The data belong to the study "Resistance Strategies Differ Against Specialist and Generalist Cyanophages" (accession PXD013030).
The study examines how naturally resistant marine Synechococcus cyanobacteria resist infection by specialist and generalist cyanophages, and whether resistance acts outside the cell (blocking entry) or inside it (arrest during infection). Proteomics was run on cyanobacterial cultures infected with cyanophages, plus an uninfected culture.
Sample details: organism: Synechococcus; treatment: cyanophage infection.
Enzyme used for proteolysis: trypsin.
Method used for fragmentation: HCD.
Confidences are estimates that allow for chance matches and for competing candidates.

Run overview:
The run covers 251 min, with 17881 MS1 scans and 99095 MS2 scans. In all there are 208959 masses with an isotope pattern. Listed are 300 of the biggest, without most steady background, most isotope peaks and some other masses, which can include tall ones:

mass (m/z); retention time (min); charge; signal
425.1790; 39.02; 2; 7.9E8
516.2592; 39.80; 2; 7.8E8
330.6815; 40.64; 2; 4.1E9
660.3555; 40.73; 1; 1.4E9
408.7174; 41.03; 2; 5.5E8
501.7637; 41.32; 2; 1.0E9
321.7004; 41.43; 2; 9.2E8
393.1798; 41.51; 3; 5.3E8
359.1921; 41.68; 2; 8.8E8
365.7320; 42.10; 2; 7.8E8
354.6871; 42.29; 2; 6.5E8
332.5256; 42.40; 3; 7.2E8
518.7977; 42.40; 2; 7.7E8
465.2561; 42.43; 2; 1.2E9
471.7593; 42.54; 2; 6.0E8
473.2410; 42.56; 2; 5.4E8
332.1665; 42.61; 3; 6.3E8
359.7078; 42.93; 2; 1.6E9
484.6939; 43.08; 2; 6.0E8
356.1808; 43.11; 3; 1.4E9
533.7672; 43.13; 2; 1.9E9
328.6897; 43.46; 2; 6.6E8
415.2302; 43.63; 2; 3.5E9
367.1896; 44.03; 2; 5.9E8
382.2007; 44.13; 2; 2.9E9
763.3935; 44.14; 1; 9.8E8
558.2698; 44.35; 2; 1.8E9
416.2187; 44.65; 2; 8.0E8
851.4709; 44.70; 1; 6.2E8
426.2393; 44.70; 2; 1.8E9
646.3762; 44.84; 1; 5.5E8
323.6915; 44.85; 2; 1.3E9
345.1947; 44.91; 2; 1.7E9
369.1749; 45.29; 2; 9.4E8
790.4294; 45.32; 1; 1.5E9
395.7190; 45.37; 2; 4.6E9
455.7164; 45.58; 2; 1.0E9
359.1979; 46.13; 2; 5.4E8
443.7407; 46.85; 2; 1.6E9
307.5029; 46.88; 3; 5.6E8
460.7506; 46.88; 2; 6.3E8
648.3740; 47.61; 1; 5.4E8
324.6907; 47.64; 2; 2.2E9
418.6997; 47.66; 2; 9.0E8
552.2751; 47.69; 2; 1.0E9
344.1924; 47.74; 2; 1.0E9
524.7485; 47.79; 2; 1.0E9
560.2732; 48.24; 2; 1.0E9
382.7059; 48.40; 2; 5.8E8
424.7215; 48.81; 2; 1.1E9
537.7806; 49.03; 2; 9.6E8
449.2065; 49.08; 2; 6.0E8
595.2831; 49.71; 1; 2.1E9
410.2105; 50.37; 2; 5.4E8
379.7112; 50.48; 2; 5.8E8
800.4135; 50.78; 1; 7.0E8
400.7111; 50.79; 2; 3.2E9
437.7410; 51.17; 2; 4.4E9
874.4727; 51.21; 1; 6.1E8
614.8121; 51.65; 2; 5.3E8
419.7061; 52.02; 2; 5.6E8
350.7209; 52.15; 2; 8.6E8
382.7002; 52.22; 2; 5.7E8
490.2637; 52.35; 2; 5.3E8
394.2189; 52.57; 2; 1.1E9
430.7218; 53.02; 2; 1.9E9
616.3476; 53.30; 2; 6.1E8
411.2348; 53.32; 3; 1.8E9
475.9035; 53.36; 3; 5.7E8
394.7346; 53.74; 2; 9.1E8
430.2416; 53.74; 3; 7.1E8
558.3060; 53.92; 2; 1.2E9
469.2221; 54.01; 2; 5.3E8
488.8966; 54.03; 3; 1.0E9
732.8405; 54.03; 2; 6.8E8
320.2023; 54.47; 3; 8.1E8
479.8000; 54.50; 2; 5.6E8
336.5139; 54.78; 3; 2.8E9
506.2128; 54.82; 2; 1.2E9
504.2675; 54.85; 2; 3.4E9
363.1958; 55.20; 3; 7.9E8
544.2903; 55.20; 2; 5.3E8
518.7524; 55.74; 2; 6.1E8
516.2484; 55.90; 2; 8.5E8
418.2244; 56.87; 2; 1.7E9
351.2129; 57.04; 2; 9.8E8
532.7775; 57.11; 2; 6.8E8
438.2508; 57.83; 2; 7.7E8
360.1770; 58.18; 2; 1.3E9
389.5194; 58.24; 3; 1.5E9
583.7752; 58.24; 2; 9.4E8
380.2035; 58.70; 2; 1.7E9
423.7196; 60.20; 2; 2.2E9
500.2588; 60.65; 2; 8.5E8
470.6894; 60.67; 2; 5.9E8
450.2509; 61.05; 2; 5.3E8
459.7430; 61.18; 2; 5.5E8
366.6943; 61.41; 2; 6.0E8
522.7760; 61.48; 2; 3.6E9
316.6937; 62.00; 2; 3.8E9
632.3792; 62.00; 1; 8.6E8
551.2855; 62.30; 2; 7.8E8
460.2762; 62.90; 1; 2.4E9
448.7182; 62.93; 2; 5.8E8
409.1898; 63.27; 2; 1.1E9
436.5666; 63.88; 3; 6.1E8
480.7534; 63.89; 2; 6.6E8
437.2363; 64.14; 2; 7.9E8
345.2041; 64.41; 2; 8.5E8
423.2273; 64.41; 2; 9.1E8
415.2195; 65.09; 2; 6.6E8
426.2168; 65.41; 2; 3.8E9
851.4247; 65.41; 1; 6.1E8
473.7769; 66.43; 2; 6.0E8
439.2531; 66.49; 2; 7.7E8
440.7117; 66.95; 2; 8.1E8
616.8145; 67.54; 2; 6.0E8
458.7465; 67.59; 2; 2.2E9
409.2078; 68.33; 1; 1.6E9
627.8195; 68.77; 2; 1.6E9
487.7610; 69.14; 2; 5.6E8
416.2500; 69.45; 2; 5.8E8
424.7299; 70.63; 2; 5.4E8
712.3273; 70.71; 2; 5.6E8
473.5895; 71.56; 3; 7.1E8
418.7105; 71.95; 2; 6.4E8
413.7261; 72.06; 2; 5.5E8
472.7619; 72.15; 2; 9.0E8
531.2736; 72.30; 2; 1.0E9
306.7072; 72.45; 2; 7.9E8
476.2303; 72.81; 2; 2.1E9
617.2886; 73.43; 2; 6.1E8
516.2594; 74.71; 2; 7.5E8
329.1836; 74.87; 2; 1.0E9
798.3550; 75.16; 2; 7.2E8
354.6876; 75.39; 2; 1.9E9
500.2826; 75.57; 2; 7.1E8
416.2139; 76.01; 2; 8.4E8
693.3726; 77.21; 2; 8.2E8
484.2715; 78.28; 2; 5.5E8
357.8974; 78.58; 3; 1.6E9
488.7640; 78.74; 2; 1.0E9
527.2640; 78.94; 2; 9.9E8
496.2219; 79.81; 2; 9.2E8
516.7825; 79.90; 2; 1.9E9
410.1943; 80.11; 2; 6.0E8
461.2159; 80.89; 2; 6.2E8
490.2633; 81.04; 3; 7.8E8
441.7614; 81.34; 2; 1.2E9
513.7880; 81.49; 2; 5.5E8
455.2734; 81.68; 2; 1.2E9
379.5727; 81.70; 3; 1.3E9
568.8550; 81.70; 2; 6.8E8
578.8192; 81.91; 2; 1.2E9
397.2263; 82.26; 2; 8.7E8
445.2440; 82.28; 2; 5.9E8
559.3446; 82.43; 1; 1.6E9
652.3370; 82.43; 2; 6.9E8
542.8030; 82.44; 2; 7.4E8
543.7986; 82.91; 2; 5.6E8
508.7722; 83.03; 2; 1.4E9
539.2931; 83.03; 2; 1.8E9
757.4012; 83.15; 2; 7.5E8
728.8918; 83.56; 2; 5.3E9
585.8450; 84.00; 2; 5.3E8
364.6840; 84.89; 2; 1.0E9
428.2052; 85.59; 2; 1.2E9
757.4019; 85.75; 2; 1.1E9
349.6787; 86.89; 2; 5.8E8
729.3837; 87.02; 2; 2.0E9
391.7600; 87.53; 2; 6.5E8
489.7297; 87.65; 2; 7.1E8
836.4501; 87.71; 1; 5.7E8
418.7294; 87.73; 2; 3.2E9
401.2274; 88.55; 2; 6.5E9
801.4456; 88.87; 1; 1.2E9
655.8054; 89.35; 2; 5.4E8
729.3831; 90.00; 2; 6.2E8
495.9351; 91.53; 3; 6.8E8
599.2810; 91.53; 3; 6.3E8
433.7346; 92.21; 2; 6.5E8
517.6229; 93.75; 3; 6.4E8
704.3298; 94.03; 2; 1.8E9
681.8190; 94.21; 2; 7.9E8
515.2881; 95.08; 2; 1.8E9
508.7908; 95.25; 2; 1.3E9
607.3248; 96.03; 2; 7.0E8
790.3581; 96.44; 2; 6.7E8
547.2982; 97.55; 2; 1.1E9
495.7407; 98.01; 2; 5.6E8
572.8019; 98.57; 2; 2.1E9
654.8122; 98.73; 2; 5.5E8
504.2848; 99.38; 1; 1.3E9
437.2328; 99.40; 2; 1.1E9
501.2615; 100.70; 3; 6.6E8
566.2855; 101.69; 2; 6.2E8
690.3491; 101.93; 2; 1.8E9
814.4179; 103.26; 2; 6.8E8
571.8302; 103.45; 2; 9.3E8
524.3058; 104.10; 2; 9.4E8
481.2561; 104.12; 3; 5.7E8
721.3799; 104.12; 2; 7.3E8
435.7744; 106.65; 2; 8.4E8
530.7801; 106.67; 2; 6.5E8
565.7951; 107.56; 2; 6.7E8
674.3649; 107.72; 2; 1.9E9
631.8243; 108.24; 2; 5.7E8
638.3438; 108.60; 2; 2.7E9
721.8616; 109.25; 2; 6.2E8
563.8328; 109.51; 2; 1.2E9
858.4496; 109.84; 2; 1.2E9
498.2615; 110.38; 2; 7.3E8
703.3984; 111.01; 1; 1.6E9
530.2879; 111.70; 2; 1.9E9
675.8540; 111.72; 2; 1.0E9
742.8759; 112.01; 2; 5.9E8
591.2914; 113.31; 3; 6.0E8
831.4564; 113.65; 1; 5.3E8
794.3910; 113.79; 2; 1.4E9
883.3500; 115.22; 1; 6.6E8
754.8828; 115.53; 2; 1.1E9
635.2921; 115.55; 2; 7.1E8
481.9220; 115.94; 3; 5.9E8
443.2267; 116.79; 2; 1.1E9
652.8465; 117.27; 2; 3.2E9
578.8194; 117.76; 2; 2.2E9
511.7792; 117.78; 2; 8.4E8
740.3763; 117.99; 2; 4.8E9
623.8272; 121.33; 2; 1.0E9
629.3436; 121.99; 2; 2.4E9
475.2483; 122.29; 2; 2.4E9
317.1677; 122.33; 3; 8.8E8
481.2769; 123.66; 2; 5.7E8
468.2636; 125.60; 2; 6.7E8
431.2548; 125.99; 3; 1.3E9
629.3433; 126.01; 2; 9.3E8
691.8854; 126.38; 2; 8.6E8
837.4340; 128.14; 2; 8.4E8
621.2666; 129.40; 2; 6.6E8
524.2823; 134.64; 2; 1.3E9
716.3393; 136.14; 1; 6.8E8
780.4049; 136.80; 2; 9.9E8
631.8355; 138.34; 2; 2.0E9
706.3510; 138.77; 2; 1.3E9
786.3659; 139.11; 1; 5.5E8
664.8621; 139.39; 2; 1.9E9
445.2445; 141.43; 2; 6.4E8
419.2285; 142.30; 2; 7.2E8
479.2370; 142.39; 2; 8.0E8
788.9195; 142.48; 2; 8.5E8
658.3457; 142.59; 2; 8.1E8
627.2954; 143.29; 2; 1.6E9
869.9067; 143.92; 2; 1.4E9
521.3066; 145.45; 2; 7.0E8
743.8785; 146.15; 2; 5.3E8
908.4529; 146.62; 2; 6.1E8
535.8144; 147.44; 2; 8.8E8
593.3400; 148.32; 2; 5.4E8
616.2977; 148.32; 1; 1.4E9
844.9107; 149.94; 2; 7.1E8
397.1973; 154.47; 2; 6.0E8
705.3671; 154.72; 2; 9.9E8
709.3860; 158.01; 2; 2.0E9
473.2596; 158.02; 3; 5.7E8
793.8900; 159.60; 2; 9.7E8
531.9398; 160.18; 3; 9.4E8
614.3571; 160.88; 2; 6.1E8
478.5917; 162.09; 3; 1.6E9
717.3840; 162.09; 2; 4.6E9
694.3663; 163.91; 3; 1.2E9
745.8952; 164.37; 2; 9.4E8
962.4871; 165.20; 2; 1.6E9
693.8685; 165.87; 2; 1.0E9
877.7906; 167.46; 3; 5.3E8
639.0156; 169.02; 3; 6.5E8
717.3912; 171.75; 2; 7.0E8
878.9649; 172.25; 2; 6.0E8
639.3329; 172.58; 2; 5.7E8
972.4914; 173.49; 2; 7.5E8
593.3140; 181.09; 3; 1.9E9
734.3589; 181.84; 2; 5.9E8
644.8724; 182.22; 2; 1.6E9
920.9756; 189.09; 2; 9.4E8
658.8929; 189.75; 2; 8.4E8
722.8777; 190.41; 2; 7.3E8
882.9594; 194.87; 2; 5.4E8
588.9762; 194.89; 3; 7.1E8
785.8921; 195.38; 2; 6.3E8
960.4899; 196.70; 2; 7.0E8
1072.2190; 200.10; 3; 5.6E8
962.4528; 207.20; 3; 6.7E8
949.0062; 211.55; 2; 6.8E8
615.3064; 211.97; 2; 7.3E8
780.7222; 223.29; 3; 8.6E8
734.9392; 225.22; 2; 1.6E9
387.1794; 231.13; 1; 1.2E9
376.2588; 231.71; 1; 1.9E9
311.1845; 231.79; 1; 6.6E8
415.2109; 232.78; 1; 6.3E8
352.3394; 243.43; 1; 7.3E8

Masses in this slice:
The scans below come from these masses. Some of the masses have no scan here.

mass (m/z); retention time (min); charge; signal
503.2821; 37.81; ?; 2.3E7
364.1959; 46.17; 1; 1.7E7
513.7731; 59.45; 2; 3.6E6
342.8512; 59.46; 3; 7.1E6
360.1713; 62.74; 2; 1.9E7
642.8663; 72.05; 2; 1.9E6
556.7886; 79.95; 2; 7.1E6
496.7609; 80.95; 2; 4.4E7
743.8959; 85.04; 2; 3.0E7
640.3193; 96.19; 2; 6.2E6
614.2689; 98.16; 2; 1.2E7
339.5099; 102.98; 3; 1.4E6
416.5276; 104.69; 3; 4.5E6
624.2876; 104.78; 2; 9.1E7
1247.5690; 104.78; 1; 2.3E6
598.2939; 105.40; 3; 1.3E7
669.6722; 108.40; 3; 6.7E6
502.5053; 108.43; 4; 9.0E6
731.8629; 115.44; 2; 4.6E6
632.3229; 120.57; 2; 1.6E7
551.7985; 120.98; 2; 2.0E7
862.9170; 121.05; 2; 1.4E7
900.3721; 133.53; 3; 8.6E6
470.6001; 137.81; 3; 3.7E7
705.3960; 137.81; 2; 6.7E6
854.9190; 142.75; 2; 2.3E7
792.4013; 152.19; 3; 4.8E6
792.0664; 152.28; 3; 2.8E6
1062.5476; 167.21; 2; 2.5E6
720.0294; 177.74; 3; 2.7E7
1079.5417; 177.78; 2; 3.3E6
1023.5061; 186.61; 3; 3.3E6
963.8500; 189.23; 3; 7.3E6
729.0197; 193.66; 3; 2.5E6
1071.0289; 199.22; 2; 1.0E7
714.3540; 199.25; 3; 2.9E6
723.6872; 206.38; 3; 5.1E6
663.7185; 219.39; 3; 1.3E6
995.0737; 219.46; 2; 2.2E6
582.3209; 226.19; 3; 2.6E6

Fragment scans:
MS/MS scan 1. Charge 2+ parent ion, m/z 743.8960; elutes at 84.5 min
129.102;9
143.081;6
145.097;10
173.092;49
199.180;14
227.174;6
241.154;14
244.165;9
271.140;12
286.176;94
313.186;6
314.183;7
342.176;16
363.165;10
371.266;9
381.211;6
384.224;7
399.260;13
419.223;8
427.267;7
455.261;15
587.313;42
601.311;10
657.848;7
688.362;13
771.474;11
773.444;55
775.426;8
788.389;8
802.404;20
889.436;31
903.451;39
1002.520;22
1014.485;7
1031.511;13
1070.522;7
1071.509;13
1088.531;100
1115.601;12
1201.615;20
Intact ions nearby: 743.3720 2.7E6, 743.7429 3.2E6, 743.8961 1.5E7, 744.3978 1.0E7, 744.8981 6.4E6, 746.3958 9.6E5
Ion assignments:
- y5, 419.223
- y7, 587.313
- y8, 688.362
- y9, 802.404
- y10, 903.451
- y11, 1031.511
- y12, 1088.531
- y13, 1201.615
- y13^2, 601.311
- y14^2, 657.848
- b2, 173.092
- b3, 286.176
- b4, 399.260
- y1-H2O, 129.102
- y4-H2O, 314.183
- y11-NH3, 1014.485
- y12-H2O, 1070.522
- y12-NH3, 1071.509
- a2, 145.097
- a4, 371.266
- int. LI-CO, 199.180
- int. LI, 227.174
Likeliest peptide: TALIGQTNTPASGGAK, probability 99%

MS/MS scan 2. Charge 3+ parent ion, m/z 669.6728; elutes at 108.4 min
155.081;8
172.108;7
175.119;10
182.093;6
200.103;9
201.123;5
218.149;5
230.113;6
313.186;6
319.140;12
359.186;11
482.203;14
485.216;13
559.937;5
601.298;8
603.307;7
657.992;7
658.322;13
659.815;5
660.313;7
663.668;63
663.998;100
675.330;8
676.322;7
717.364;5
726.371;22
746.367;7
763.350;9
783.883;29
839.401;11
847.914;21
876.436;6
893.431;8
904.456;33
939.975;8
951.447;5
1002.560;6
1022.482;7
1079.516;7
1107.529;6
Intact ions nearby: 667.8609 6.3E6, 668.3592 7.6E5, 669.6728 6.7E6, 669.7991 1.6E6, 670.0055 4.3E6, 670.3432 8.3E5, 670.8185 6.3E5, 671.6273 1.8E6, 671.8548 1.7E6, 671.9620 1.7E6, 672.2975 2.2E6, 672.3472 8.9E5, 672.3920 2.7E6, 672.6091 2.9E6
Ion assignments:
- y1, 175.119
- y5, 717.364
- y5^2, 359.186
- y9^2, 601.298
- y11^2, 726.371
- y12^2, 783.883
- y13^2, 847.914
- y14^2, 904.456
- y14^3, 603.307
- y15^2, 939.975
- b2, 200.103
- b3, 313.186
- y13-NH3^2, 839.401
- b2-H2O, 182.093
- a2, 172.108
- parent-H2O^3, 663.668
- parent-NH3^3, 663.998
Likeliest peptide: QALQDLHQQLDEEQRR, probability 99%

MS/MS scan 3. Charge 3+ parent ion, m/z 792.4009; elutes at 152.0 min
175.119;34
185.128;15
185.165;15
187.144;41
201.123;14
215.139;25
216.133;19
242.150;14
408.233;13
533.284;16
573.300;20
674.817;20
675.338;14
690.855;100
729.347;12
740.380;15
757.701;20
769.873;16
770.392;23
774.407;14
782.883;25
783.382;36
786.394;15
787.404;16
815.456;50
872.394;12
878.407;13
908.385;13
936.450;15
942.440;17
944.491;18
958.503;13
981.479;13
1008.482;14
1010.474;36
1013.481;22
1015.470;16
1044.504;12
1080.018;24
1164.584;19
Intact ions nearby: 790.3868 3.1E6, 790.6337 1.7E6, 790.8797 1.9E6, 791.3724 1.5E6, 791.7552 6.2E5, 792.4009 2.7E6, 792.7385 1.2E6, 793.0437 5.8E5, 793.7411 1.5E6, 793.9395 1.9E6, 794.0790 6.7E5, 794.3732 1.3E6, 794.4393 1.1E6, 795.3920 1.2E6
Ion assignments:
- y7, 815.456
- y7^2, 408.233
- y8, 944.491
- y10, 1164.584
- y17^2, 1044.504
- y18^2, 1080.018
- b2, 216.133
- b7-H2O, 787.404
- parent-NH3^3, 786.394
Likeliest peptide: SKAEFNKLEYGYEPIESELK selected as M+1, probability 75%

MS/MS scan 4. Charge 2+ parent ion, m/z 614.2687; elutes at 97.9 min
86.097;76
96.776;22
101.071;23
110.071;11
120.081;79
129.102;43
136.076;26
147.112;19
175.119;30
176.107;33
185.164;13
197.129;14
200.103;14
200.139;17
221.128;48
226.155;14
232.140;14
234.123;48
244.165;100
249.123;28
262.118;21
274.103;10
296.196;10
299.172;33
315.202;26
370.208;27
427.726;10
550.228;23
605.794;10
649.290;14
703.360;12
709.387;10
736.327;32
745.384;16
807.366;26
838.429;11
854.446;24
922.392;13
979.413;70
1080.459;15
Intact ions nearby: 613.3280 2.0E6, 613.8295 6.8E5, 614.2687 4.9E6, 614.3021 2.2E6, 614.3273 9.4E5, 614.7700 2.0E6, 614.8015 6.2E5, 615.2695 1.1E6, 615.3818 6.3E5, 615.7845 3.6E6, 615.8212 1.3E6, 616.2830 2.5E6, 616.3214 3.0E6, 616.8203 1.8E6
Ion assignments:
- y1, 175.119
- y4, 550.228
- y5, 649.290
- y6, 736.327
- y7, 807.366
- y8, 922.392
- y9, 979.413
- y10, 1080.459
- b2, 249.123
- a2, 221.128
- int. TGD, 274.103
- imm(F), 120.081
Likeliest peptide: FTGDASVMEDR, probability 99%

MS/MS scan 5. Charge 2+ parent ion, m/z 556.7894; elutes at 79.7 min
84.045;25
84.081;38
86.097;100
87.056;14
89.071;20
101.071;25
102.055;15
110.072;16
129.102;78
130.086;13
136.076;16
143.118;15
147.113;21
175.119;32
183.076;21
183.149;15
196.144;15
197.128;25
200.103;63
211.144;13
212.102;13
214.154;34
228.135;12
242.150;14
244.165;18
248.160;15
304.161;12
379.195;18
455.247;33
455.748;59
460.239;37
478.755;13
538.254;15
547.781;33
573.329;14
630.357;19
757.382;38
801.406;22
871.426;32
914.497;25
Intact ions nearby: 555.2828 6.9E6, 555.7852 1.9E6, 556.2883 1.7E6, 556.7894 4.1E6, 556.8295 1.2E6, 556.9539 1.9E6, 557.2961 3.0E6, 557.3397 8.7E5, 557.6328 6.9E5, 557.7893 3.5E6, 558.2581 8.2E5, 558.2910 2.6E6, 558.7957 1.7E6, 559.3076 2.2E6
Ion assignments:
- y1, 175.119
- y2, 304.161
- y6, 757.382
- y6^2, 379.195
- y7, 871.426
- b2, 242.150
- a1, 101.071
- a2, 214.154
- parent-H2O^2, 547.781
- imm(E-H2O), 84.045
- imm(L/I), 86.097
- imm(N), 87.056
- imm(E), 102.055
Likeliest peptide: QINPNIEER, probability 99%

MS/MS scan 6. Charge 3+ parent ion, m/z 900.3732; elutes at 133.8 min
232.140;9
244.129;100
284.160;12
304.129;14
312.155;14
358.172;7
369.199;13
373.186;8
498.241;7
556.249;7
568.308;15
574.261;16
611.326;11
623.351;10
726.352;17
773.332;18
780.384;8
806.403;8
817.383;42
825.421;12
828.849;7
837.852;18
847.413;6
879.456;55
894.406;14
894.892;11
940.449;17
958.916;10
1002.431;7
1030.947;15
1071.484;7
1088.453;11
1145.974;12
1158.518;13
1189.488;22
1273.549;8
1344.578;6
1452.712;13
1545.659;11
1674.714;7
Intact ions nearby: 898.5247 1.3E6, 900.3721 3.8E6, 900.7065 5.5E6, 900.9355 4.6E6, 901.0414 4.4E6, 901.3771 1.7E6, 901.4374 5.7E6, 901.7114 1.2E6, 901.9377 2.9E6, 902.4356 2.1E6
Ion assignments:
- y2, 232.140
- y3, 369.199
- y4, 498.241
- y5, 611.326
- y6, 726.352
- y7, 825.421
- y8, 940.449
- y9, 1071.484
- y10, 1158.518
- y11, 1273.549
- y12, 1344.578
- y15, 1545.659
- y15^2, 773.332
- y16, 1674.714
- y16^2, 837.852
- y17^2, 894.406
- y18^2, 958.916
- y19^2, 1002.431
- y20^2, 1030.947
- y21^2, 1088.453
- y22^2, 1145.974
- y23^2, 1189.488
- y16-H2O^2, 828.849
- b3-H2O, 304.129
Likeliest peptide: GTYSDDGSEIEGGSADSMDVDLEHGR, probability 99%

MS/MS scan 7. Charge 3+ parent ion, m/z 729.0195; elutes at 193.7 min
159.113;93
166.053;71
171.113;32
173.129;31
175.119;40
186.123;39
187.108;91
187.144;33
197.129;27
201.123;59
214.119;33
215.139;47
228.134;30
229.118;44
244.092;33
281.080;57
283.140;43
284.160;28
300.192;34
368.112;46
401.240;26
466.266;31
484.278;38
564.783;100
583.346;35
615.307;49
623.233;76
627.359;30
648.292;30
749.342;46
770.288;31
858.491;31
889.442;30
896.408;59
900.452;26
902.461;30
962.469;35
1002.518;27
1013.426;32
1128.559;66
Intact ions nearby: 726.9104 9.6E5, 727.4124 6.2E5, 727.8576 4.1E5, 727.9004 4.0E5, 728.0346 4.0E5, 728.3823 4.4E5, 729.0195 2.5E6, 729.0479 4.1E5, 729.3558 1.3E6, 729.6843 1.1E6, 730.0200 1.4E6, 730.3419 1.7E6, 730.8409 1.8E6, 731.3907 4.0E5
Ion assignments:
- y1, 166.053
- y2, 281.080
- y3, 368.112
- y6, 623.233
- y9, 1013.426
- b2, 187.108
- b3, 300.192
- b4, 401.240
- b5-H2O, 484.278
- b6-H2O, 583.346
- a2, 159.113
- int. VGA, 228.134
Likeliest peptide: SVITTVVGAADSASRFPSASDM(+15.99), probability 90%

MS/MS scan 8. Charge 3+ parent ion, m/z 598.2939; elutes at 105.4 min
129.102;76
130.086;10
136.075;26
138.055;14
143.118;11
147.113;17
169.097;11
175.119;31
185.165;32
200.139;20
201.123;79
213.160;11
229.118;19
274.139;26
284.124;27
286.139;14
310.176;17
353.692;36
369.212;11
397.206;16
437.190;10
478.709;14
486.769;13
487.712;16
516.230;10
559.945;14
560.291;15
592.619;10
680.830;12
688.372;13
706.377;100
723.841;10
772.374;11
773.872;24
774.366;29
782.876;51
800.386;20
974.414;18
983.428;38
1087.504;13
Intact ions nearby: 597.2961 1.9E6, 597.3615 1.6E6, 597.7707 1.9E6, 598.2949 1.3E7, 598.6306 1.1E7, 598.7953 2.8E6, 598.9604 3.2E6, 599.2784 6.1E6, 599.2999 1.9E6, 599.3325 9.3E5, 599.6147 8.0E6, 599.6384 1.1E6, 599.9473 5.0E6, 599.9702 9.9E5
Ion assignments:
- y1, 147.113
- y2, 310.176
- y6, 706.377
- y6^2, 353.692
- b2, 200.139
- b7^2, 437.190
- b8, 974.414
- b8^2, 487.712
- b9, 1087.504
- y1-H2O, 129.102
- y1-NH3, 130.086
- y6-H2O, 688.372
- y12-H2O^2, 723.841
- b8-H2O^2, 478.709
- parent-NH3^3, 592.619
- int. PAD, 284.124
- int. LPAD, 397.206
- imm(Y), 136.075
Likeliest peptide: AKEYHDETLPADIYK, probability 90%

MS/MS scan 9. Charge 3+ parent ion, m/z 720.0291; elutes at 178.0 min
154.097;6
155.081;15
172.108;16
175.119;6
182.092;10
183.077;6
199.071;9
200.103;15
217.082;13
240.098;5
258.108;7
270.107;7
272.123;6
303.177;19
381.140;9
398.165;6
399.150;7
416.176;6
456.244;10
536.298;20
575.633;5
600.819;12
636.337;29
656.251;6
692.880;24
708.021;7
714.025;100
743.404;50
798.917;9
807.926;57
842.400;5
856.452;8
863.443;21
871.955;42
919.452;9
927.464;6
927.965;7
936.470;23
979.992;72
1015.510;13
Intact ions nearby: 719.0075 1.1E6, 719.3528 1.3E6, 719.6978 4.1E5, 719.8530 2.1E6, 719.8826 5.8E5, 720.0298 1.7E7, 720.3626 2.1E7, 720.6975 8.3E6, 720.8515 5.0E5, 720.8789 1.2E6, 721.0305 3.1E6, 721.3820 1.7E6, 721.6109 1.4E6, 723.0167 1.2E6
Ion assignments:
- y1, 175.119
- y2, 303.177
- y8^2, 536.298
- y9^2, 600.819
- y10^2, 636.337
- y11^2, 692.880
- y12^2, 743.404
- y13^2, 807.926
- y14^2, 871.955
- y15^2, 936.470
- y16^2, 979.992
- y17^2, 1015.510
- b2, 200.103
- b4, 416.176
- y13-H2O^2, 798.917
- y14-NH3^2, 863.443
- y15-H2O^2, 927.464
- y15-NH3^2, 927.965
- b2-H2O, 182.092
- b2-NH3, 183.077
- b3-NH3, 270.107
- b4-H2O, 398.165
- b4-NH3, 399.150
- b6-NH3, 656.251
- b16-H2O^2, 919.452
- a2, 172.108
- parent-H2O^3, 714.025
- int. SE-H2O, 199.071
- int. SE, 217.082
- int. EQ-H2O, 240.098
- int. EQ, 258.108
Likeliest peptide: QASEQETLAELRQELEQR, probability 99%

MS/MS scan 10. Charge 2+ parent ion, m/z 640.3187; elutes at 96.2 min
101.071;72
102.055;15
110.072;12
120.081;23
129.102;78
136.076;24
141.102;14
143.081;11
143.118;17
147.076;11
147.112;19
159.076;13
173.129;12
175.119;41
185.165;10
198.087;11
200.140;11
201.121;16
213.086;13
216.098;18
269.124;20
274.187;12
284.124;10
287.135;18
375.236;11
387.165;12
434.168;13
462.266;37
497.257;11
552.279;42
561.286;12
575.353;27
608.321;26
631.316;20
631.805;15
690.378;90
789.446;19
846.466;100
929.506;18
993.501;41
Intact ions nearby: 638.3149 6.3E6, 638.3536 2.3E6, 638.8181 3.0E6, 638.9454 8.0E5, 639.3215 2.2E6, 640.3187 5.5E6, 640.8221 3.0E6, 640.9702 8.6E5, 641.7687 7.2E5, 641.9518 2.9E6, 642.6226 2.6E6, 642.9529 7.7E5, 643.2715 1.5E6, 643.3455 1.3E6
Ion assignments:
- y1, 175.119
- y2, 274.187
- y3, 375.236
- y4, 462.266
- y5, 575.353
- y6, 690.378
- y7, 789.446
- y8, 846.466
- y9, 993.501
- y9^2, 497.257
- y10^2, 561.286
- b2, 159.076
- b3, 287.135
- b4, 434.168
- y9-CH4SO, 929.506
- y10-H2O^2, 552.279
- b3-H2O, 269.124
- parent-CH4SO^2, 608.321
- parent-H2O^2, 631.316
- parent-NH3^2, 631.805
- int. LS-CO, 173.129
- int. SQ-H2O, 198.087
- int. LS, 201.121
- int. SQ, 216.098
- imm(Q), 101.071
Likeliest peptide: ASQM(+15.99)GVDLSTVR, probability 99%

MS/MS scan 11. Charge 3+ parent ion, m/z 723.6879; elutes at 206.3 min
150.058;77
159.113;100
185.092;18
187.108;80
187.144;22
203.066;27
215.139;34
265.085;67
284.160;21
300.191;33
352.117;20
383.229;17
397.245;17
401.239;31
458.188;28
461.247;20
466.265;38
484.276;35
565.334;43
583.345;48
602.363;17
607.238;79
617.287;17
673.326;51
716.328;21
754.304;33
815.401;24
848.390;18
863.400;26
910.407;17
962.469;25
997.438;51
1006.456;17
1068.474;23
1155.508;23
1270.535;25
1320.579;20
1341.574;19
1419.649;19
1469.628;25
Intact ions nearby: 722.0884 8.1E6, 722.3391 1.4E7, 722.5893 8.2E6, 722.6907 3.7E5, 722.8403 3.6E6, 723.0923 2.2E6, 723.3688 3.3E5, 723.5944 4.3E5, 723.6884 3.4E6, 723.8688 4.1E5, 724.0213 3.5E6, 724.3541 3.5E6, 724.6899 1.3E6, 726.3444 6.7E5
Against scan 7, this peptide measures about 15.99 Da lighter. Recurring here: that scan's b2, b3 and b4. Shifted by that mass: that scan's y1 to 150.058, y2 to 265.085, y3 to 352.117, y6 to 607.238, y9 to 997.438.
Ion assignments:
- y1, 150.058
- y2, 265.085
- y3, 352.117
- y6, 607.238
- y7, 754.304
- y8, 910.407
- y9, 997.438
- y10, 1068.474
- y11, 1155.508
- y12, 1270.535
- y13, 1341.574
- y15, 1469.628
- b2, 187.108
- b3, 300.191
- b4, 401.239
- b4-H2O, 383.229
- b5-H2O, 484.276
- b6-H2O, 583.345
- a2, 159.113
- int. PS, 185.092
- int. IT-CO, 187.144
- int. DS, 203.066
- int. IT, 215.139
- int. PSASD, 458.188
Likeliest peptide: SVITTVVGAADSASRFPSASDM, probability 99%

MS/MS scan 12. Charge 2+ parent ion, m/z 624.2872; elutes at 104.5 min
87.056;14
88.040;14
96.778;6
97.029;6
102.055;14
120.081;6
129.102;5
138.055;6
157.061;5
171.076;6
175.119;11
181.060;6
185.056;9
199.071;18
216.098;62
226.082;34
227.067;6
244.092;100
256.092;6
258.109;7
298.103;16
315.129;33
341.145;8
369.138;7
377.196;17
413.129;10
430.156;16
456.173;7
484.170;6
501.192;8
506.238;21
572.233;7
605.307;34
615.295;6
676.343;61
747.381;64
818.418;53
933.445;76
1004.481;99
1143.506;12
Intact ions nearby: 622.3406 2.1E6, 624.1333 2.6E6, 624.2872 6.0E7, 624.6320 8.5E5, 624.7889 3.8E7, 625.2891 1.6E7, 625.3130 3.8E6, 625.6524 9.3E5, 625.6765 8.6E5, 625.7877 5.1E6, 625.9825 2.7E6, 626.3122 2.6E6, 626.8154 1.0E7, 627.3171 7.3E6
Ion assignments:
- y1, 175.119
- y3, 377.196
- y4, 506.238
- y5, 605.307
- y6, 676.343
- y7, 747.381
- y8, 818.418
- y9, 933.445
- y10, 1004.481
- b2, 244.092
- b3, 315.129
- b4, 430.156
- b5, 501.192
- b6, 572.233
- b2-H2O, 226.082
- b2-NH3, 227.067
- b3-NH3, 298.103
- b4-NH3, 413.129
- b5-NH3, 484.170
- a1, 87.056
- a2, 216.098
- int. ADA, 258.109
- imm(D), 88.040
- imm(E), 102.055
Likeliest peptide: NEADAAAVEAMR, probability 99%

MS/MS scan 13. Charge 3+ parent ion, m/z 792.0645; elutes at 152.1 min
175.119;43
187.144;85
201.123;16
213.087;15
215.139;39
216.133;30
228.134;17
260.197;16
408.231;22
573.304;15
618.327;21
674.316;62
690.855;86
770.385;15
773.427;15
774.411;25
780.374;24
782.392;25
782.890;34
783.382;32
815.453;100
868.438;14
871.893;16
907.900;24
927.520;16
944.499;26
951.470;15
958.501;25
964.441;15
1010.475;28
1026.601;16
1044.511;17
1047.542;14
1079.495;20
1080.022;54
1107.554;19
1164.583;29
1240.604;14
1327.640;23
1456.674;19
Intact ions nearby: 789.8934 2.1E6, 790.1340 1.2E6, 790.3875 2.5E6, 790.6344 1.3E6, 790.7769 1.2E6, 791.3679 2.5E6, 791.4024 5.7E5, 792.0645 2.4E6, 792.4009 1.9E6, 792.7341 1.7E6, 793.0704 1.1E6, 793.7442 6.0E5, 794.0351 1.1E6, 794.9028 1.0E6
Ion assignments:
- y2, 260.197
- y7, 815.453
- y7^2, 408.231
- y8, 944.499
- y9, 1107.554
- y10, 1164.583
- y11, 1327.640
- y12, 1456.674
- y17^2, 1044.511
- y18^2, 1080.022
- b2, 216.133
- b9, 1047.542
- b13^2, 780.374
Likeliest peptide: SKAEFNKLEYGYEPIESELK, probability 90%

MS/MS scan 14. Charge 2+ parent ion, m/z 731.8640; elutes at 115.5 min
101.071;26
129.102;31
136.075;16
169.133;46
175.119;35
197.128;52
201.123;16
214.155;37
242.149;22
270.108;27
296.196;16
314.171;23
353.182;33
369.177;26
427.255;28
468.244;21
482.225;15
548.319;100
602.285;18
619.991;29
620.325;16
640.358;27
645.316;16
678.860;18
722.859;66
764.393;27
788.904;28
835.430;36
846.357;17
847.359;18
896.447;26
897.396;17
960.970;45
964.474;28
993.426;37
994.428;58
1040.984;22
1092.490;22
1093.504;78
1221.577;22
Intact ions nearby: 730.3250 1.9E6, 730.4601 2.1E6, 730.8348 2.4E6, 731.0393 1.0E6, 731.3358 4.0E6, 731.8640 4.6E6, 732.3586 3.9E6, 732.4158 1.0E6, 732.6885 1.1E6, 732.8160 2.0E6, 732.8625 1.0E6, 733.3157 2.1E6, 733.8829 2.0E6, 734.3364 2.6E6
Ion assignments:
- y1, 175.119
- y4, 548.319
- y6, 764.393
- y7, 835.430
- y8, 964.474
- y10, 1221.577
- b2, 242.149
- y10-H2O^2, 602.285
- b3-NH3, 353.182
- b4-NH3, 482.225
- b8-H2O, 897.396
- a1, 101.071
- a2, 214.155
- parent-H2O^2, 722.859
- imm(Y), 136.075
Likeliest peptide: QLQEEATDPLYR, probability 99%

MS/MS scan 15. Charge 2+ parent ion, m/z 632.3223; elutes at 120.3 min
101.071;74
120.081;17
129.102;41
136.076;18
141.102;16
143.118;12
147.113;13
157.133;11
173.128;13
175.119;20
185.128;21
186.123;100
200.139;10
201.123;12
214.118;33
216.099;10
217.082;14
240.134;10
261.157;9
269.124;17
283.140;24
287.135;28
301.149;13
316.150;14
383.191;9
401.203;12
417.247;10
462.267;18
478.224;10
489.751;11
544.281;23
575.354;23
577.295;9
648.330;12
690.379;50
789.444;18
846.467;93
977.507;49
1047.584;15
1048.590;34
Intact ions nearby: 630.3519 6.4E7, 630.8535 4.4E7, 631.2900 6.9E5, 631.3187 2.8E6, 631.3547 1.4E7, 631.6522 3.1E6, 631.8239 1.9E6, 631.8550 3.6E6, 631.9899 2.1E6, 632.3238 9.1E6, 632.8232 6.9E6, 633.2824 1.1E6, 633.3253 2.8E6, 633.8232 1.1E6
Relative to scan 10, this peptide measures about 15.99 Da lighter. The peaks in common include scan 10's b3, y1, y4, y5, y6, y7 and y8. Shifted by that mass: that scan's y9 to 977.507.
Ion assignments:
- y1, 175.119
- y4, 462.267
- y5, 575.354
- y6, 690.379
- y7, 789.444
- y8, 846.467
- y9, 977.507
- b3, 287.135
- y10-H2O^2, 544.281
- b3-H2O, 269.124
- int. DLS, 316.150
- imm(Q), 101.071
Likeliest peptide: ASQMGVDLSTVR, probability 99%

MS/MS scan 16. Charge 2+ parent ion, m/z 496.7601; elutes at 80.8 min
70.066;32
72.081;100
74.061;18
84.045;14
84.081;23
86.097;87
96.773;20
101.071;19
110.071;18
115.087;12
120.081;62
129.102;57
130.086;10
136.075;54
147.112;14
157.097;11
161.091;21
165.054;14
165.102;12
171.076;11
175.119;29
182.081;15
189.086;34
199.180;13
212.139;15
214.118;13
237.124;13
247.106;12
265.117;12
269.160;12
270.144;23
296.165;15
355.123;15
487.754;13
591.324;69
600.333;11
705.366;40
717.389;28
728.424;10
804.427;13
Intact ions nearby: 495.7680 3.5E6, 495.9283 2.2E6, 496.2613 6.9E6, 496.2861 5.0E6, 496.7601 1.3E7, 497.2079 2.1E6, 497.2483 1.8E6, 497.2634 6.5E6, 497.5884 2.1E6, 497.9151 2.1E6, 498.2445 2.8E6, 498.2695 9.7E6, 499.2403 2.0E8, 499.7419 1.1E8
Ion assignments:
- y1, 175.119
- y5, 591.324
- y5^2, 296.165
- y6, 705.366
- y7, 804.427
- b2, 189.086
- b2-H2O, 171.076
- b3-H2O, 270.144
- a1, 74.061
- a2, 161.091
- parent-H2O^2, 487.754
- int. VN, 214.118
- imm(P), 70.066
- imm(V), 72.081
- imm(F), 120.081
Likeliest peptide: TSVNPTFAR, probability 98%

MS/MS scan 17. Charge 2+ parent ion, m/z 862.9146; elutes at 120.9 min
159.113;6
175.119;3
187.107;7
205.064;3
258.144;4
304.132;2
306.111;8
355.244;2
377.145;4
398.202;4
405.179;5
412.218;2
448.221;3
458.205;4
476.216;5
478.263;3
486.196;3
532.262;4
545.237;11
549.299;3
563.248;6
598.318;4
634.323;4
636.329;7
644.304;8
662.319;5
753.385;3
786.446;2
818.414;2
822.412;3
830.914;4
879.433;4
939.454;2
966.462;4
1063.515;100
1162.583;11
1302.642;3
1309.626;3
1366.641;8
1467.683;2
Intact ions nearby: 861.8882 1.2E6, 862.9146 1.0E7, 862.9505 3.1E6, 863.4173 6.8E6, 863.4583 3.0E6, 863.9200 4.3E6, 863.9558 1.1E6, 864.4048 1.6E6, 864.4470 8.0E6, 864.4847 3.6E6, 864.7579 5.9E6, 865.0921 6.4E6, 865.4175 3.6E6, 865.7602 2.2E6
Ion assignments:
- y1, 175.119
- y4, 478.263
- y5, 549.299
- y6, 636.329
- y7, 822.412
- y8, 879.433
- y9, 966.462
- y10, 1063.515
- y10^2, 532.262
- y11, 1162.583
- y12, 1309.626
- y13, 1366.641
- y14, 1467.683
- b2, 187.107
- b3, 258.144
- b6, 563.248
- b7, 662.319
- y13-CH4SO, 1302.642
- b5-H2O, 398.202
- b6-H2O, 545.237
- b7-CH4SO, 598.318
- b7-H2O, 644.304
- a2, 159.113
- a7, 634.323
- parent-CH4SO^2, 830.914
- int. GM(+15.99), 205.064
- int. GM(+15.99)V, 304.132
- int. TGM(+15.99), 306.111
- int. TGM(+15.99)V, 405.179
Likeliest peptide: SVATGM(+15.99)VPSGWSATTTR, probability 99%

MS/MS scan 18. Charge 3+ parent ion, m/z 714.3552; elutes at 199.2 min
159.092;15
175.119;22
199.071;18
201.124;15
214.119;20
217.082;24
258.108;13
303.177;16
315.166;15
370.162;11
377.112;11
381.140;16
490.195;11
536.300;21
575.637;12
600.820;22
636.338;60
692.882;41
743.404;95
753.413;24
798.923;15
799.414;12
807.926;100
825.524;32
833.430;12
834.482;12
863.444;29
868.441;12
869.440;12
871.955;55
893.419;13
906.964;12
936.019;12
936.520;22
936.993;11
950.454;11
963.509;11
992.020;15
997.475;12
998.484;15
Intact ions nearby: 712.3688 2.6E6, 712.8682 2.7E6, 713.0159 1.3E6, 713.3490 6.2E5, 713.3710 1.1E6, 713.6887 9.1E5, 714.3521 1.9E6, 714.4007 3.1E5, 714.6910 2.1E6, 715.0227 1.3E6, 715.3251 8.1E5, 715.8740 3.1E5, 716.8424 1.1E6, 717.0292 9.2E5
Against scan 9, the neutral mass is about 17.02 Da lighter. The peaks in common include scan 9's y2, y8^2, y9^2, y10^2, y11^2, y12^2, y13^2 and y14^2.
Ion assignments:
- y1, 175.119
- y2, 303.177
- y8^2, 536.300
- y9^2, 600.820
- y10^2, 636.338
- y11^2, 692.882
- y12^2, 743.404
- y13^2, 807.926
- y14^2, 871.955
- y13-H2O^2, 798.923
- y13-NH3^2, 799.414
- y14-NH3^2, 863.444
- b4-H2O, 381.140
- int. SE-H2O, 199.071
- int. SE, 217.082
- int. EQ, 258.108
Likeliest peptide: (-17.03)-QASEQETLAELRQELEQR, probability 99%

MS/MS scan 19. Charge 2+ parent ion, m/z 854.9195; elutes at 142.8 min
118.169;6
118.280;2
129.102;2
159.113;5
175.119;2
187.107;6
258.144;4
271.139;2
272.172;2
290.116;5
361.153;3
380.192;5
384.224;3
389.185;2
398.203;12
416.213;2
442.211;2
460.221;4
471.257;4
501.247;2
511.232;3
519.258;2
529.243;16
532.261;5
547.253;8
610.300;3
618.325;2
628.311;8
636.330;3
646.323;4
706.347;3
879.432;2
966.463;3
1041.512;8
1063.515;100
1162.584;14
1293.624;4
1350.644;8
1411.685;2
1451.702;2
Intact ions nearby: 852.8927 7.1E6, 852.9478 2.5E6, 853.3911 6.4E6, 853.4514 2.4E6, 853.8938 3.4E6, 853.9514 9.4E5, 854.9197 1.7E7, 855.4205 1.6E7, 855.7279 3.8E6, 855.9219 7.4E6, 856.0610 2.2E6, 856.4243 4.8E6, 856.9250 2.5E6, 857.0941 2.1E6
Compared with scan 17, the neutral mass is about 15.99 Da lighter. Shared peaks include that scan's b3, y1, y6, y8, y9, y10, y10^2 and y11. Moved by the same mass: scan 17's b6 to 547.253, b7 to 646.323, y12 to 1293.624, y13 to 1350.644, y14 to 1451.702.
Ion assignments:
- y1, 175.119
- y6, 636.330
- y8, 879.432
- y9, 966.463
- y10, 1063.515
- y10^2, 532.261
- y11, 1162.584
- y12, 1293.624
- y13, 1350.644
- y14, 1451.702
- b2, 187.107
- b3, 258.144
- b5, 416.213
- b6, 547.253
- b7, 646.323
- y6-H2O, 618.325
- b5-H2O, 398.203
- b6-H2O, 529.243
- b7-H2O, 628.311
- a2, 159.113
- a6, 519.258
- int. TGM, 290.116
- int. ATGM, 361.153
- int. TGMV, 389.185
Likeliest peptide: SVATGMVPSGWSATTTR, probability 99%

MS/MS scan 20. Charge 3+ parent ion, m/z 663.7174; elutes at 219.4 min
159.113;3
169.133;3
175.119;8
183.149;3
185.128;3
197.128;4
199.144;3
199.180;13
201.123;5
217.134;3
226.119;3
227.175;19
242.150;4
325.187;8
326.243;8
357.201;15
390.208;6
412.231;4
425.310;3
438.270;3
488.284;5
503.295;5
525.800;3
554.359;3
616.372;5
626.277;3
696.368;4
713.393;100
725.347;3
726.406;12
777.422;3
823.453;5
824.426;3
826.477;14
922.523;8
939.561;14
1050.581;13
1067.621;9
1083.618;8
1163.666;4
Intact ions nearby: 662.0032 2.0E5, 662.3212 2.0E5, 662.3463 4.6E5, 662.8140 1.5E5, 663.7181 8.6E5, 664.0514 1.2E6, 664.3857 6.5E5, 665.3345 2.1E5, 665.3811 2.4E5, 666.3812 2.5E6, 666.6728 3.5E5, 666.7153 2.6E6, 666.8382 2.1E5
Ion assignments:
- y1, 175.119
- y4, 488.284
- y6, 713.393
- y6^2, 357.201
- y7, 826.477
- y8, 939.561
- y9, 1067.621
- b2, 227.175
- b3, 326.243
- b4, 425.310
- b5, 554.359
- b7, 726.406
- b8, 823.453
- b9, 922.523
- b10, 1050.581
- b11, 1163.666
- y6-NH3, 696.368
- y9-NH3^2, 525.800
- a2, 199.180
- int. PV-CO, 169.133
- int. LA, 185.128
- int. PV, 197.128
- int. VV, 199.144
- int. PQ, 226.119
- int. QL, 242.150
- int. PVQ, 325.187
- int. PVQL, 438.270
Likeliest peptide: LLVVEGDPVQLLPQLAER, probability 99%

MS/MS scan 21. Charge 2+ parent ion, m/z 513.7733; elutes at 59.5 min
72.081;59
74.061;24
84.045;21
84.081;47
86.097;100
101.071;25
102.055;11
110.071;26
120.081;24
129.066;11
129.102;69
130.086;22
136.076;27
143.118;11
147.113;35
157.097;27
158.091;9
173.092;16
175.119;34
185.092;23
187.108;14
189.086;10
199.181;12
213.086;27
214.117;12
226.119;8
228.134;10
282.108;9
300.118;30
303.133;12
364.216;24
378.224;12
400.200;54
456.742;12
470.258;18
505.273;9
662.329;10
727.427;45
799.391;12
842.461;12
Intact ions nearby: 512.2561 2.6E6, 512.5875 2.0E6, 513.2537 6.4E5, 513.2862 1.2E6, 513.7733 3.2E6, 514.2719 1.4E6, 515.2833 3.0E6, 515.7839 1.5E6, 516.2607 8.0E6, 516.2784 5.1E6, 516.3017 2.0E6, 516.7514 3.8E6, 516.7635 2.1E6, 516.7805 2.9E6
Ion assignments:
- y1, 147.113
- y6, 727.427
- y6^2, 364.216
- y7, 842.461
- y8^2, 470.258
- b2, 185.092
- b3, 300.118
- y1-H2O, 129.102
- y1-NH3, 130.086
- b3-H2O, 282.108
- a2, 157.097
- imm(V), 72.081
- imm(K-NH3), 84.081
Likeliest peptide: SPDPMRPVK, probability 99%

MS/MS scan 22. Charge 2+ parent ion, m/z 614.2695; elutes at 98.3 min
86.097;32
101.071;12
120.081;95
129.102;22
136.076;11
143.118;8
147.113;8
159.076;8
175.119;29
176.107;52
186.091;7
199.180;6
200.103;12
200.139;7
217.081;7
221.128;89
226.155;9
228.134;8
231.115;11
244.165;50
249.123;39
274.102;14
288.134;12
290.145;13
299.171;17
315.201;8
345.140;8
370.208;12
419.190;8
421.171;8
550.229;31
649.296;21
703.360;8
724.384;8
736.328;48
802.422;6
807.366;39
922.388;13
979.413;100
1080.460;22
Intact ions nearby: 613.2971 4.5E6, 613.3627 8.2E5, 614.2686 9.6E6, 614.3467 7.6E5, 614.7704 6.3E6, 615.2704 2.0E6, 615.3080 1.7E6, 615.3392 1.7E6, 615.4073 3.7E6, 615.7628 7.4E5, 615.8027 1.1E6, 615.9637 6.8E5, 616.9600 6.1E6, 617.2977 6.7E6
The same precursor as scan 4 and at about the same time. The peaks in common include that scan's y1, y4, y5, y6, y7, y8, y9 and y10.
Ion assignments:
- y1, 175.119
- y2, 290.145
- y3, 419.190
- y4, 550.229
- y5, 649.296
- y6, 736.328
- y7, 807.366
- y8, 922.388
- y9, 979.413
- y10, 1080.460
- b2, 249.123
- b4, 421.171
- b2-H2O, 231.115
- b3-H2O, 288.134
- a2, 221.128
- int. TG, 159.076
- int. TGD, 274.102
- int. TGDA, 345.140
- imm(F), 120.081
Likeliest peptide: FTGDASVMEDR, probability 99%

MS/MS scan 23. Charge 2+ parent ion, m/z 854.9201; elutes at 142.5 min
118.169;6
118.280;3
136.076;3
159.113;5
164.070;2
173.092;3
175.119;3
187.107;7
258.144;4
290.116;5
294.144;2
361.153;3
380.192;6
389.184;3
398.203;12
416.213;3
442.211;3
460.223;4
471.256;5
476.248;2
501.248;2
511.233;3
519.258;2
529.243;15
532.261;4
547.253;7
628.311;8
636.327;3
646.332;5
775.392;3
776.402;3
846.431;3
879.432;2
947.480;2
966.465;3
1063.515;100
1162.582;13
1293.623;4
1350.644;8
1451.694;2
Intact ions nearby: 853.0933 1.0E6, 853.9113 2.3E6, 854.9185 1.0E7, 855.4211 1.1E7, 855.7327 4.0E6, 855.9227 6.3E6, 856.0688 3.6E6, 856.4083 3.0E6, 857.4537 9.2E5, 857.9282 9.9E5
Same precursor as scan 19 and at about the same time. Recurring here: that scan's y8, y9, y10, y10^2, y11, y12, y13 and y14.
Ion assignments:
- y1, 175.119
- y6, 636.327
- y8, 879.432
- y9, 966.465
- y10, 1063.515
- y10^2, 532.261
- y11, 1162.582
- y12, 1293.623
- y13, 1350.644
- y14, 1451.694
- b2, 187.107
- b3, 258.144
- b5, 416.213
- b6, 547.253
- b5-H2O, 398.203
- b6-H2O, 529.243
- b7-H2O, 628.311
- a2, 159.113
- a6, 519.258
- int. AT, 173.092
- int. TGM, 290.116
- int. ATGM, 361.153
- int. TGMV, 389.184
Likeliest peptide: SVATGMVPSGWSATTTR, probability 99%

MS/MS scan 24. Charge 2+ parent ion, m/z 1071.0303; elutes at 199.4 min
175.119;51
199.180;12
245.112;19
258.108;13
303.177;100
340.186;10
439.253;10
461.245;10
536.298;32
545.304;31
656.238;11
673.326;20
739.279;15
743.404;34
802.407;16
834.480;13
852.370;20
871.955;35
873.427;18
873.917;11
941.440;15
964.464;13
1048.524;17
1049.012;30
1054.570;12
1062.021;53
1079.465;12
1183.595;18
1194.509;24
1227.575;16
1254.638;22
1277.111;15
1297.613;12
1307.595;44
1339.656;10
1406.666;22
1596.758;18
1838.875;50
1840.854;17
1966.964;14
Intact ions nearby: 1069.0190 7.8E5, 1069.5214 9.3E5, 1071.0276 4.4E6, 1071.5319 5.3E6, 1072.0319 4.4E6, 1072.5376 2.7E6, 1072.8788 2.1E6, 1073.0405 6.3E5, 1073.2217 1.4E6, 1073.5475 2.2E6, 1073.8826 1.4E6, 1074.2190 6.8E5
Same neutral mass as scan 18, at another charge and at about the same time. Recurring here: scan 18's y1, y2, y12^2 and y14^2.
Ion assignments:
- y1, 175.119
- y2, 303.177
- y4, 545.304
- y6, 802.407
- y12^2, 743.404
- y14^2, 871.955
- b12, 1339.656
- b14, 1596.758
- b16, 1838.875
- y8-NH3, 1054.570
- y9-NH3, 1183.595
- y10-NH3, 1254.638
- b8-H2O, 852.370
- parent-H2O^2, 1062.021
- int. EQ, 258.108
Likeliest peptide: (-17.03)-QASEQETLAELRQELEQR, probability 90%

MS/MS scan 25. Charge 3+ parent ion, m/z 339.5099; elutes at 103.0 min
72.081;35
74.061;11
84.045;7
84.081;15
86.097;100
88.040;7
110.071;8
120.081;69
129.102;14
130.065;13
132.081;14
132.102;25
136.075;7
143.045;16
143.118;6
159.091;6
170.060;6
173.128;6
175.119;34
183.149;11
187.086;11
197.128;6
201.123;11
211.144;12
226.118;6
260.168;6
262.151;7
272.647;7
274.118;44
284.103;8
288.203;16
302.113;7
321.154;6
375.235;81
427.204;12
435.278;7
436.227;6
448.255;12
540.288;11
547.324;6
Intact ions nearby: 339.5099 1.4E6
Ion assignments:
- y1, 175.119
- y3, 427.204
- y4, 540.288
- imm(T), 74.061
- imm(L/I), 86.097
- imm(D), 88.040
- imm(H), 110.071
- imm(F), 120.081
Likeliest peptide: FTDILHDR, probability 90%

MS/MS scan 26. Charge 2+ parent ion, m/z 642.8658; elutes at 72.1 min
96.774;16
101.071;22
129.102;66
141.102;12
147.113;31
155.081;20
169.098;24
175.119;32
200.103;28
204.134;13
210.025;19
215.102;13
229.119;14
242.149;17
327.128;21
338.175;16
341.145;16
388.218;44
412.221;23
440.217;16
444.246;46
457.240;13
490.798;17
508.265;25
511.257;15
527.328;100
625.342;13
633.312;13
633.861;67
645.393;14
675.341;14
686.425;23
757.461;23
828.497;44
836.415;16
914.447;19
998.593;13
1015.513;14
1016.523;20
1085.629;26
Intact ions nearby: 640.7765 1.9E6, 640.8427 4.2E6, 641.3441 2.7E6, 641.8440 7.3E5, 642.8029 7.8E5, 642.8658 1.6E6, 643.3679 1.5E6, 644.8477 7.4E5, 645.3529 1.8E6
Ion assignments:
- y1, 147.113
- y2, 204.134
- y4, 388.218
- y7, 686.425
- y8, 757.461
- y9, 828.497
- y11, 998.593
- y12, 1085.629
- b2, 200.103
- b5, 457.240
- y1-H2O, 129.102
- y11-H2O^2, 490.798
- b4-NH3, 327.128
- b5-NH3, 440.217
- a1, 101.071
- parent-H2O^2, 633.861
- int. GIA, 242.149
Likeliest peptide: QASGIAAGLKPSGK, probability 99%

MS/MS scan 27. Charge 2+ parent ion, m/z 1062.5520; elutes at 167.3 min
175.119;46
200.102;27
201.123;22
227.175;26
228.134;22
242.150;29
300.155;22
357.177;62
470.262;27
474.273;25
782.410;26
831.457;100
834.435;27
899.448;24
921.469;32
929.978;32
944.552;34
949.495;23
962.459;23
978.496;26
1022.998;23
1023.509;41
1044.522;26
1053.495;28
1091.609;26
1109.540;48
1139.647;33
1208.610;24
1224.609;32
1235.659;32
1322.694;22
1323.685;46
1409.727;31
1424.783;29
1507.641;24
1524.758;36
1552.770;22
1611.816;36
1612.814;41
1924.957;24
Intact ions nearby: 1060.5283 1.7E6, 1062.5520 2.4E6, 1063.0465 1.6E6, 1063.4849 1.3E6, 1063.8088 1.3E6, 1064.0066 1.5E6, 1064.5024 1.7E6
Ion assignments:
- y8, 949.495
- y11, 1224.609
- y12, 1323.685
- y15, 1552.770
- b3, 357.177
- b4, 470.262
- b8-H2O, 782.410
- b18-H2O^2, 929.978
- a2, 201.123
Likeliest peptide: LDQLTGTAVSTSPINHQLMP selected as M+1, probability 90%

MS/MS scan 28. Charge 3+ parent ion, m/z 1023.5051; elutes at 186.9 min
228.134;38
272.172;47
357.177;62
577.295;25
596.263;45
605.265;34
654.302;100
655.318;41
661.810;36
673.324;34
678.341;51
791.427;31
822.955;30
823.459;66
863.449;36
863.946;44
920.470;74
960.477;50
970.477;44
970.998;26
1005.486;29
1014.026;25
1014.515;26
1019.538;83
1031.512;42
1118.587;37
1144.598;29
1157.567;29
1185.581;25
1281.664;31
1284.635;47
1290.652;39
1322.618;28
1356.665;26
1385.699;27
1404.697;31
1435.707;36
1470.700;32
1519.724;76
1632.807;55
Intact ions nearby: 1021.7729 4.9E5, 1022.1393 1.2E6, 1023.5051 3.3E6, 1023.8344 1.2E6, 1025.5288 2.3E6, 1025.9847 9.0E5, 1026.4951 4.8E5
Ion assignments:
- y5, 577.295
- y6, 678.341
- y7, 791.427
- y8, 920.470
- y9, 1019.538
- y12, 1290.652
- y13, 1404.697
- y14, 1519.724
- y15, 1632.807
- y27^3, 970.477
- b7, 654.302
- b12^2, 605.265
- b13, 1322.618
- b13^2, 661.810
- b14, 1435.707
- b12-H2O^2, 596.263
Likeliest peptide: TGHAMGVPENNTLIIDNGDVVELTSDSIR selected as M+1, probability 90%

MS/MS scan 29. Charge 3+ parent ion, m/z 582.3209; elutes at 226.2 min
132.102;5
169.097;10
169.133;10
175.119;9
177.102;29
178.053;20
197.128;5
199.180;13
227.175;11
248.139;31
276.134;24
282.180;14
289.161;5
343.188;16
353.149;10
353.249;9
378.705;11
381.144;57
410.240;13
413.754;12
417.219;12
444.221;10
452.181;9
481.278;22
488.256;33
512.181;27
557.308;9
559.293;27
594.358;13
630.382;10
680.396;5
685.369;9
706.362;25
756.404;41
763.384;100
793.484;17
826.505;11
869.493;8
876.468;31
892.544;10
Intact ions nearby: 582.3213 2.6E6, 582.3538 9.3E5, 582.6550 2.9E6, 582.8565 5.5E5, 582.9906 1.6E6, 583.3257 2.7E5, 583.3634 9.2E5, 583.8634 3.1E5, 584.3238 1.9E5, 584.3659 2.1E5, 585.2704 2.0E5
Ion assignments:
- y1, 175.119
- y3, 289.161
- y4, 417.219
- y5, 488.256
- y6, 559.293
- y7, 706.362
- y8, 763.384
- y9, 876.468
- b2, 276.134
- b4, 444.221
- b5, 557.308
- b6, 685.369
- b7, 756.404
- b8, 869.493
- a1, 177.102
- a2, 248.139
- int. AP, 169.097
- int. LL-CO, 199.180
- int. LL, 227.175
- int. PAL, 282.180
- int. PALQ, 410.240
- int. PALQA, 481.278
- int. PALQAL, 594.358
Likeliest peptide: (+57.02)-FAPALQALLGFAAQGGR, probability 65%

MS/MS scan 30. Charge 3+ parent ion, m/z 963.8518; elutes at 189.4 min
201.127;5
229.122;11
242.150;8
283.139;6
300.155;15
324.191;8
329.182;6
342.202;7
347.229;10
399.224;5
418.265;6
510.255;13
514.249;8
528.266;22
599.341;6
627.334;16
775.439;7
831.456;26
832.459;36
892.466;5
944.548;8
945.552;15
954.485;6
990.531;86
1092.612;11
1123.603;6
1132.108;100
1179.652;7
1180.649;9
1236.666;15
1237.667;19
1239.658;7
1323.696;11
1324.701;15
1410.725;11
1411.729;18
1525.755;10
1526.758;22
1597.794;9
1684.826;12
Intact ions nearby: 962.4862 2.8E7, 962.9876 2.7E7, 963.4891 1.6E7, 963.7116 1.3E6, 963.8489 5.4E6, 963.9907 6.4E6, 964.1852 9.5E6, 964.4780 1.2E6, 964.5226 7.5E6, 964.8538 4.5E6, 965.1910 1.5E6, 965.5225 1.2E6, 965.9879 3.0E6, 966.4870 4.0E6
Ion assignments:
- y18^2, 990.531
- y21^2, 1132.108
- b3, 342.202
- b5, 528.266
- b6, 627.334
- y21-NH3^2, 1123.603
- b3-H2O, 324.191
- b5-H2O, 510.255
- a6, 599.341
- int. LAD, 300.155
- int. VLAD, 399.224
Likeliest peptide: EVLADVPSVPPADQDVIRPLSNPLYGK, probability 60%
Further peaks fit a co-eluting peptide: AAVSADSSGSFIGGGELASLK, charge 2, m/z 962.49; its peaks: b3 242.150, b4 329.182, y3 347.229, y4 418.265, y9 831.456

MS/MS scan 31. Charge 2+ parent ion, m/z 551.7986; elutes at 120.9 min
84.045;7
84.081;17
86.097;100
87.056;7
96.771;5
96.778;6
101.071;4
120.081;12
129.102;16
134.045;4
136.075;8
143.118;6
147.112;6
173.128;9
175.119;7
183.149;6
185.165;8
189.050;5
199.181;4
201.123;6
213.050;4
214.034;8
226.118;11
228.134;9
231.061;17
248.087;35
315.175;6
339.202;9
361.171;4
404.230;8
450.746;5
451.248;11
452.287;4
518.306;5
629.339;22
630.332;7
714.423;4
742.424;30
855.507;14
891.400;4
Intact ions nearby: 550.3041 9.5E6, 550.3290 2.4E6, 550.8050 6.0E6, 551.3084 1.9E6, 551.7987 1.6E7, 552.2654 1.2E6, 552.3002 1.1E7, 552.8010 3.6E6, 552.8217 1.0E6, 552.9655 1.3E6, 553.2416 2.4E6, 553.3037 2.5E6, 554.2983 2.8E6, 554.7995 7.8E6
Ion assignments:
- y1, 134.045
- y2, 248.087
- y3, 361.171
- b4, 404.230
- b6, 629.339
- b6^2, 315.175
- b7, 742.424
- b8, 855.507
- y2-NH3, 231.061
- int. PQ, 226.118
- int. IN, 228.134
- int. PQI, 339.202
- int. PQII, 452.287
- imm(Q-NH3), 84.045
- imm(K-NH3), 84.081
- imm(L/I), 86.097
- imm(N), 87.056
- imm(Q), 101.071
- imm(F), 120.081
Likeliest peptide: KFGAPQIIND, probability 99%

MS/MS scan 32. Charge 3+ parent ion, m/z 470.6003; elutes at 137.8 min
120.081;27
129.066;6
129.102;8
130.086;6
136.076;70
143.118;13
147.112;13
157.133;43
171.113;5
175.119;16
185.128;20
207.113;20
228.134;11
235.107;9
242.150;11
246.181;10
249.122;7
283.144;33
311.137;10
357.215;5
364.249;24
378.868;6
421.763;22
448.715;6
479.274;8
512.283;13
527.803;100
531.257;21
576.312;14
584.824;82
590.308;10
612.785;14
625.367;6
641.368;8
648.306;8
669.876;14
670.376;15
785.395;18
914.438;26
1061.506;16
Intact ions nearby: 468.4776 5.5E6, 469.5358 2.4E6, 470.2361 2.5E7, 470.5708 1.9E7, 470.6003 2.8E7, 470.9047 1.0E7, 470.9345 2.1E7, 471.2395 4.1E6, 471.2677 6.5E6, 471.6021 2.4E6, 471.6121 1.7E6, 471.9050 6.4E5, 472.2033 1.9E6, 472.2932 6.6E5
Ion assignments:
- y1, 175.119
- y6^2, 364.249
- y7^2, 421.763
- y8^2, 479.274
- y9^2, 527.803
- y10^2, 584.824
- y11^2, 641.368
- y12^2, 669.876
- b2, 129.066
- b3, 242.150
- y10-NH3^2, 576.312
- y12^2 13C, 670.376
Likeliest peptide: AGINPDDLAVIRR, probability 99%

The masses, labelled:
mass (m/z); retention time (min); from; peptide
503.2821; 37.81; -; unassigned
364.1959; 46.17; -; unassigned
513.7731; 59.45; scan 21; SPDPMRPVK
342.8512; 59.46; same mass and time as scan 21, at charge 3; SPDPMRPVK
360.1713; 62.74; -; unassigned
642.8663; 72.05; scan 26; QASGIAAGLKPSGK
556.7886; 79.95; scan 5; QINPNIEER
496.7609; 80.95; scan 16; TSVNPTFAR
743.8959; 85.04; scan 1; TALIGQTNTPASGGAK
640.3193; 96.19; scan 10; ASQM(+15.99)GVDLSTVR
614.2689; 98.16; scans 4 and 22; FTGDASVMEDR
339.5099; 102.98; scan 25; FTDILHDR
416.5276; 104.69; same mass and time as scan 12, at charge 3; NEADAAAVEAMR
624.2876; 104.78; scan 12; NEADAAAVEAMR
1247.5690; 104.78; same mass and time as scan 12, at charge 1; NEADAAAVEAMR
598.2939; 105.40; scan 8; AKEYHDETLPADIYK
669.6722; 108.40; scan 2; QALQDLHQQLDEEQRR
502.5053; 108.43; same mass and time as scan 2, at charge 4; QALQDLHQQLDEEQRR
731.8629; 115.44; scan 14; QLQEEATDPLYR
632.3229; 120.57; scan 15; ASQMGVDLSTVR
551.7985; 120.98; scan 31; KFGAPQIIND
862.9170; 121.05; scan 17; SVATGM(+15.99)VPSGWSATTTR
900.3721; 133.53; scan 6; GTYSDDGSEIEGGSADSMDVDLEHGR
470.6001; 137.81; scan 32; AGINPDDLAVIRR
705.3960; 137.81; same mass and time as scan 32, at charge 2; AGINPDDLAVIRR
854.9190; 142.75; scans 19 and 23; SVATGMVPSGWSATTTR
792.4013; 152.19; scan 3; SKAEFNKLEYGYEPIESELK selected as M+1 (uncertain)
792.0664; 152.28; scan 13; SKAEFNKLEYGYEPIESELK
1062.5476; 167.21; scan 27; LDQLTGTAVSTSPINHQLMP selected as M+1
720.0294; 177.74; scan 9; QASEQETLAELRQELEQR
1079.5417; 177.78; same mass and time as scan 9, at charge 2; QASEQETLAELRQELEQR
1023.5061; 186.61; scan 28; TGHAMGVPENNTLIIDNGDVVELTSDSIR selected as M+1
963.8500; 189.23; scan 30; EVLADVPSVPPADQDVIRPLSNPLYGK (uncertain)
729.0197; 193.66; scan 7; SVITTVVGAADSASRFPSASDM(+15.99)
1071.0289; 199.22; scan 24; (-17.03)-QASEQETLAELRQELEQR
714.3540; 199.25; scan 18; (-17.03)-QASEQETLAELRQELEQR
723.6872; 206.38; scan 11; SVITTVVGAADSASRFPSASDM
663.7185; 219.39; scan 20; LLVVEGDPVQLLPQLAER
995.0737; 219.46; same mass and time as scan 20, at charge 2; LLVVEGDPVQLLPQLAER
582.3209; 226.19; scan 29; (+57.02)-FAPALQALLGFAAQGGR (uncertain)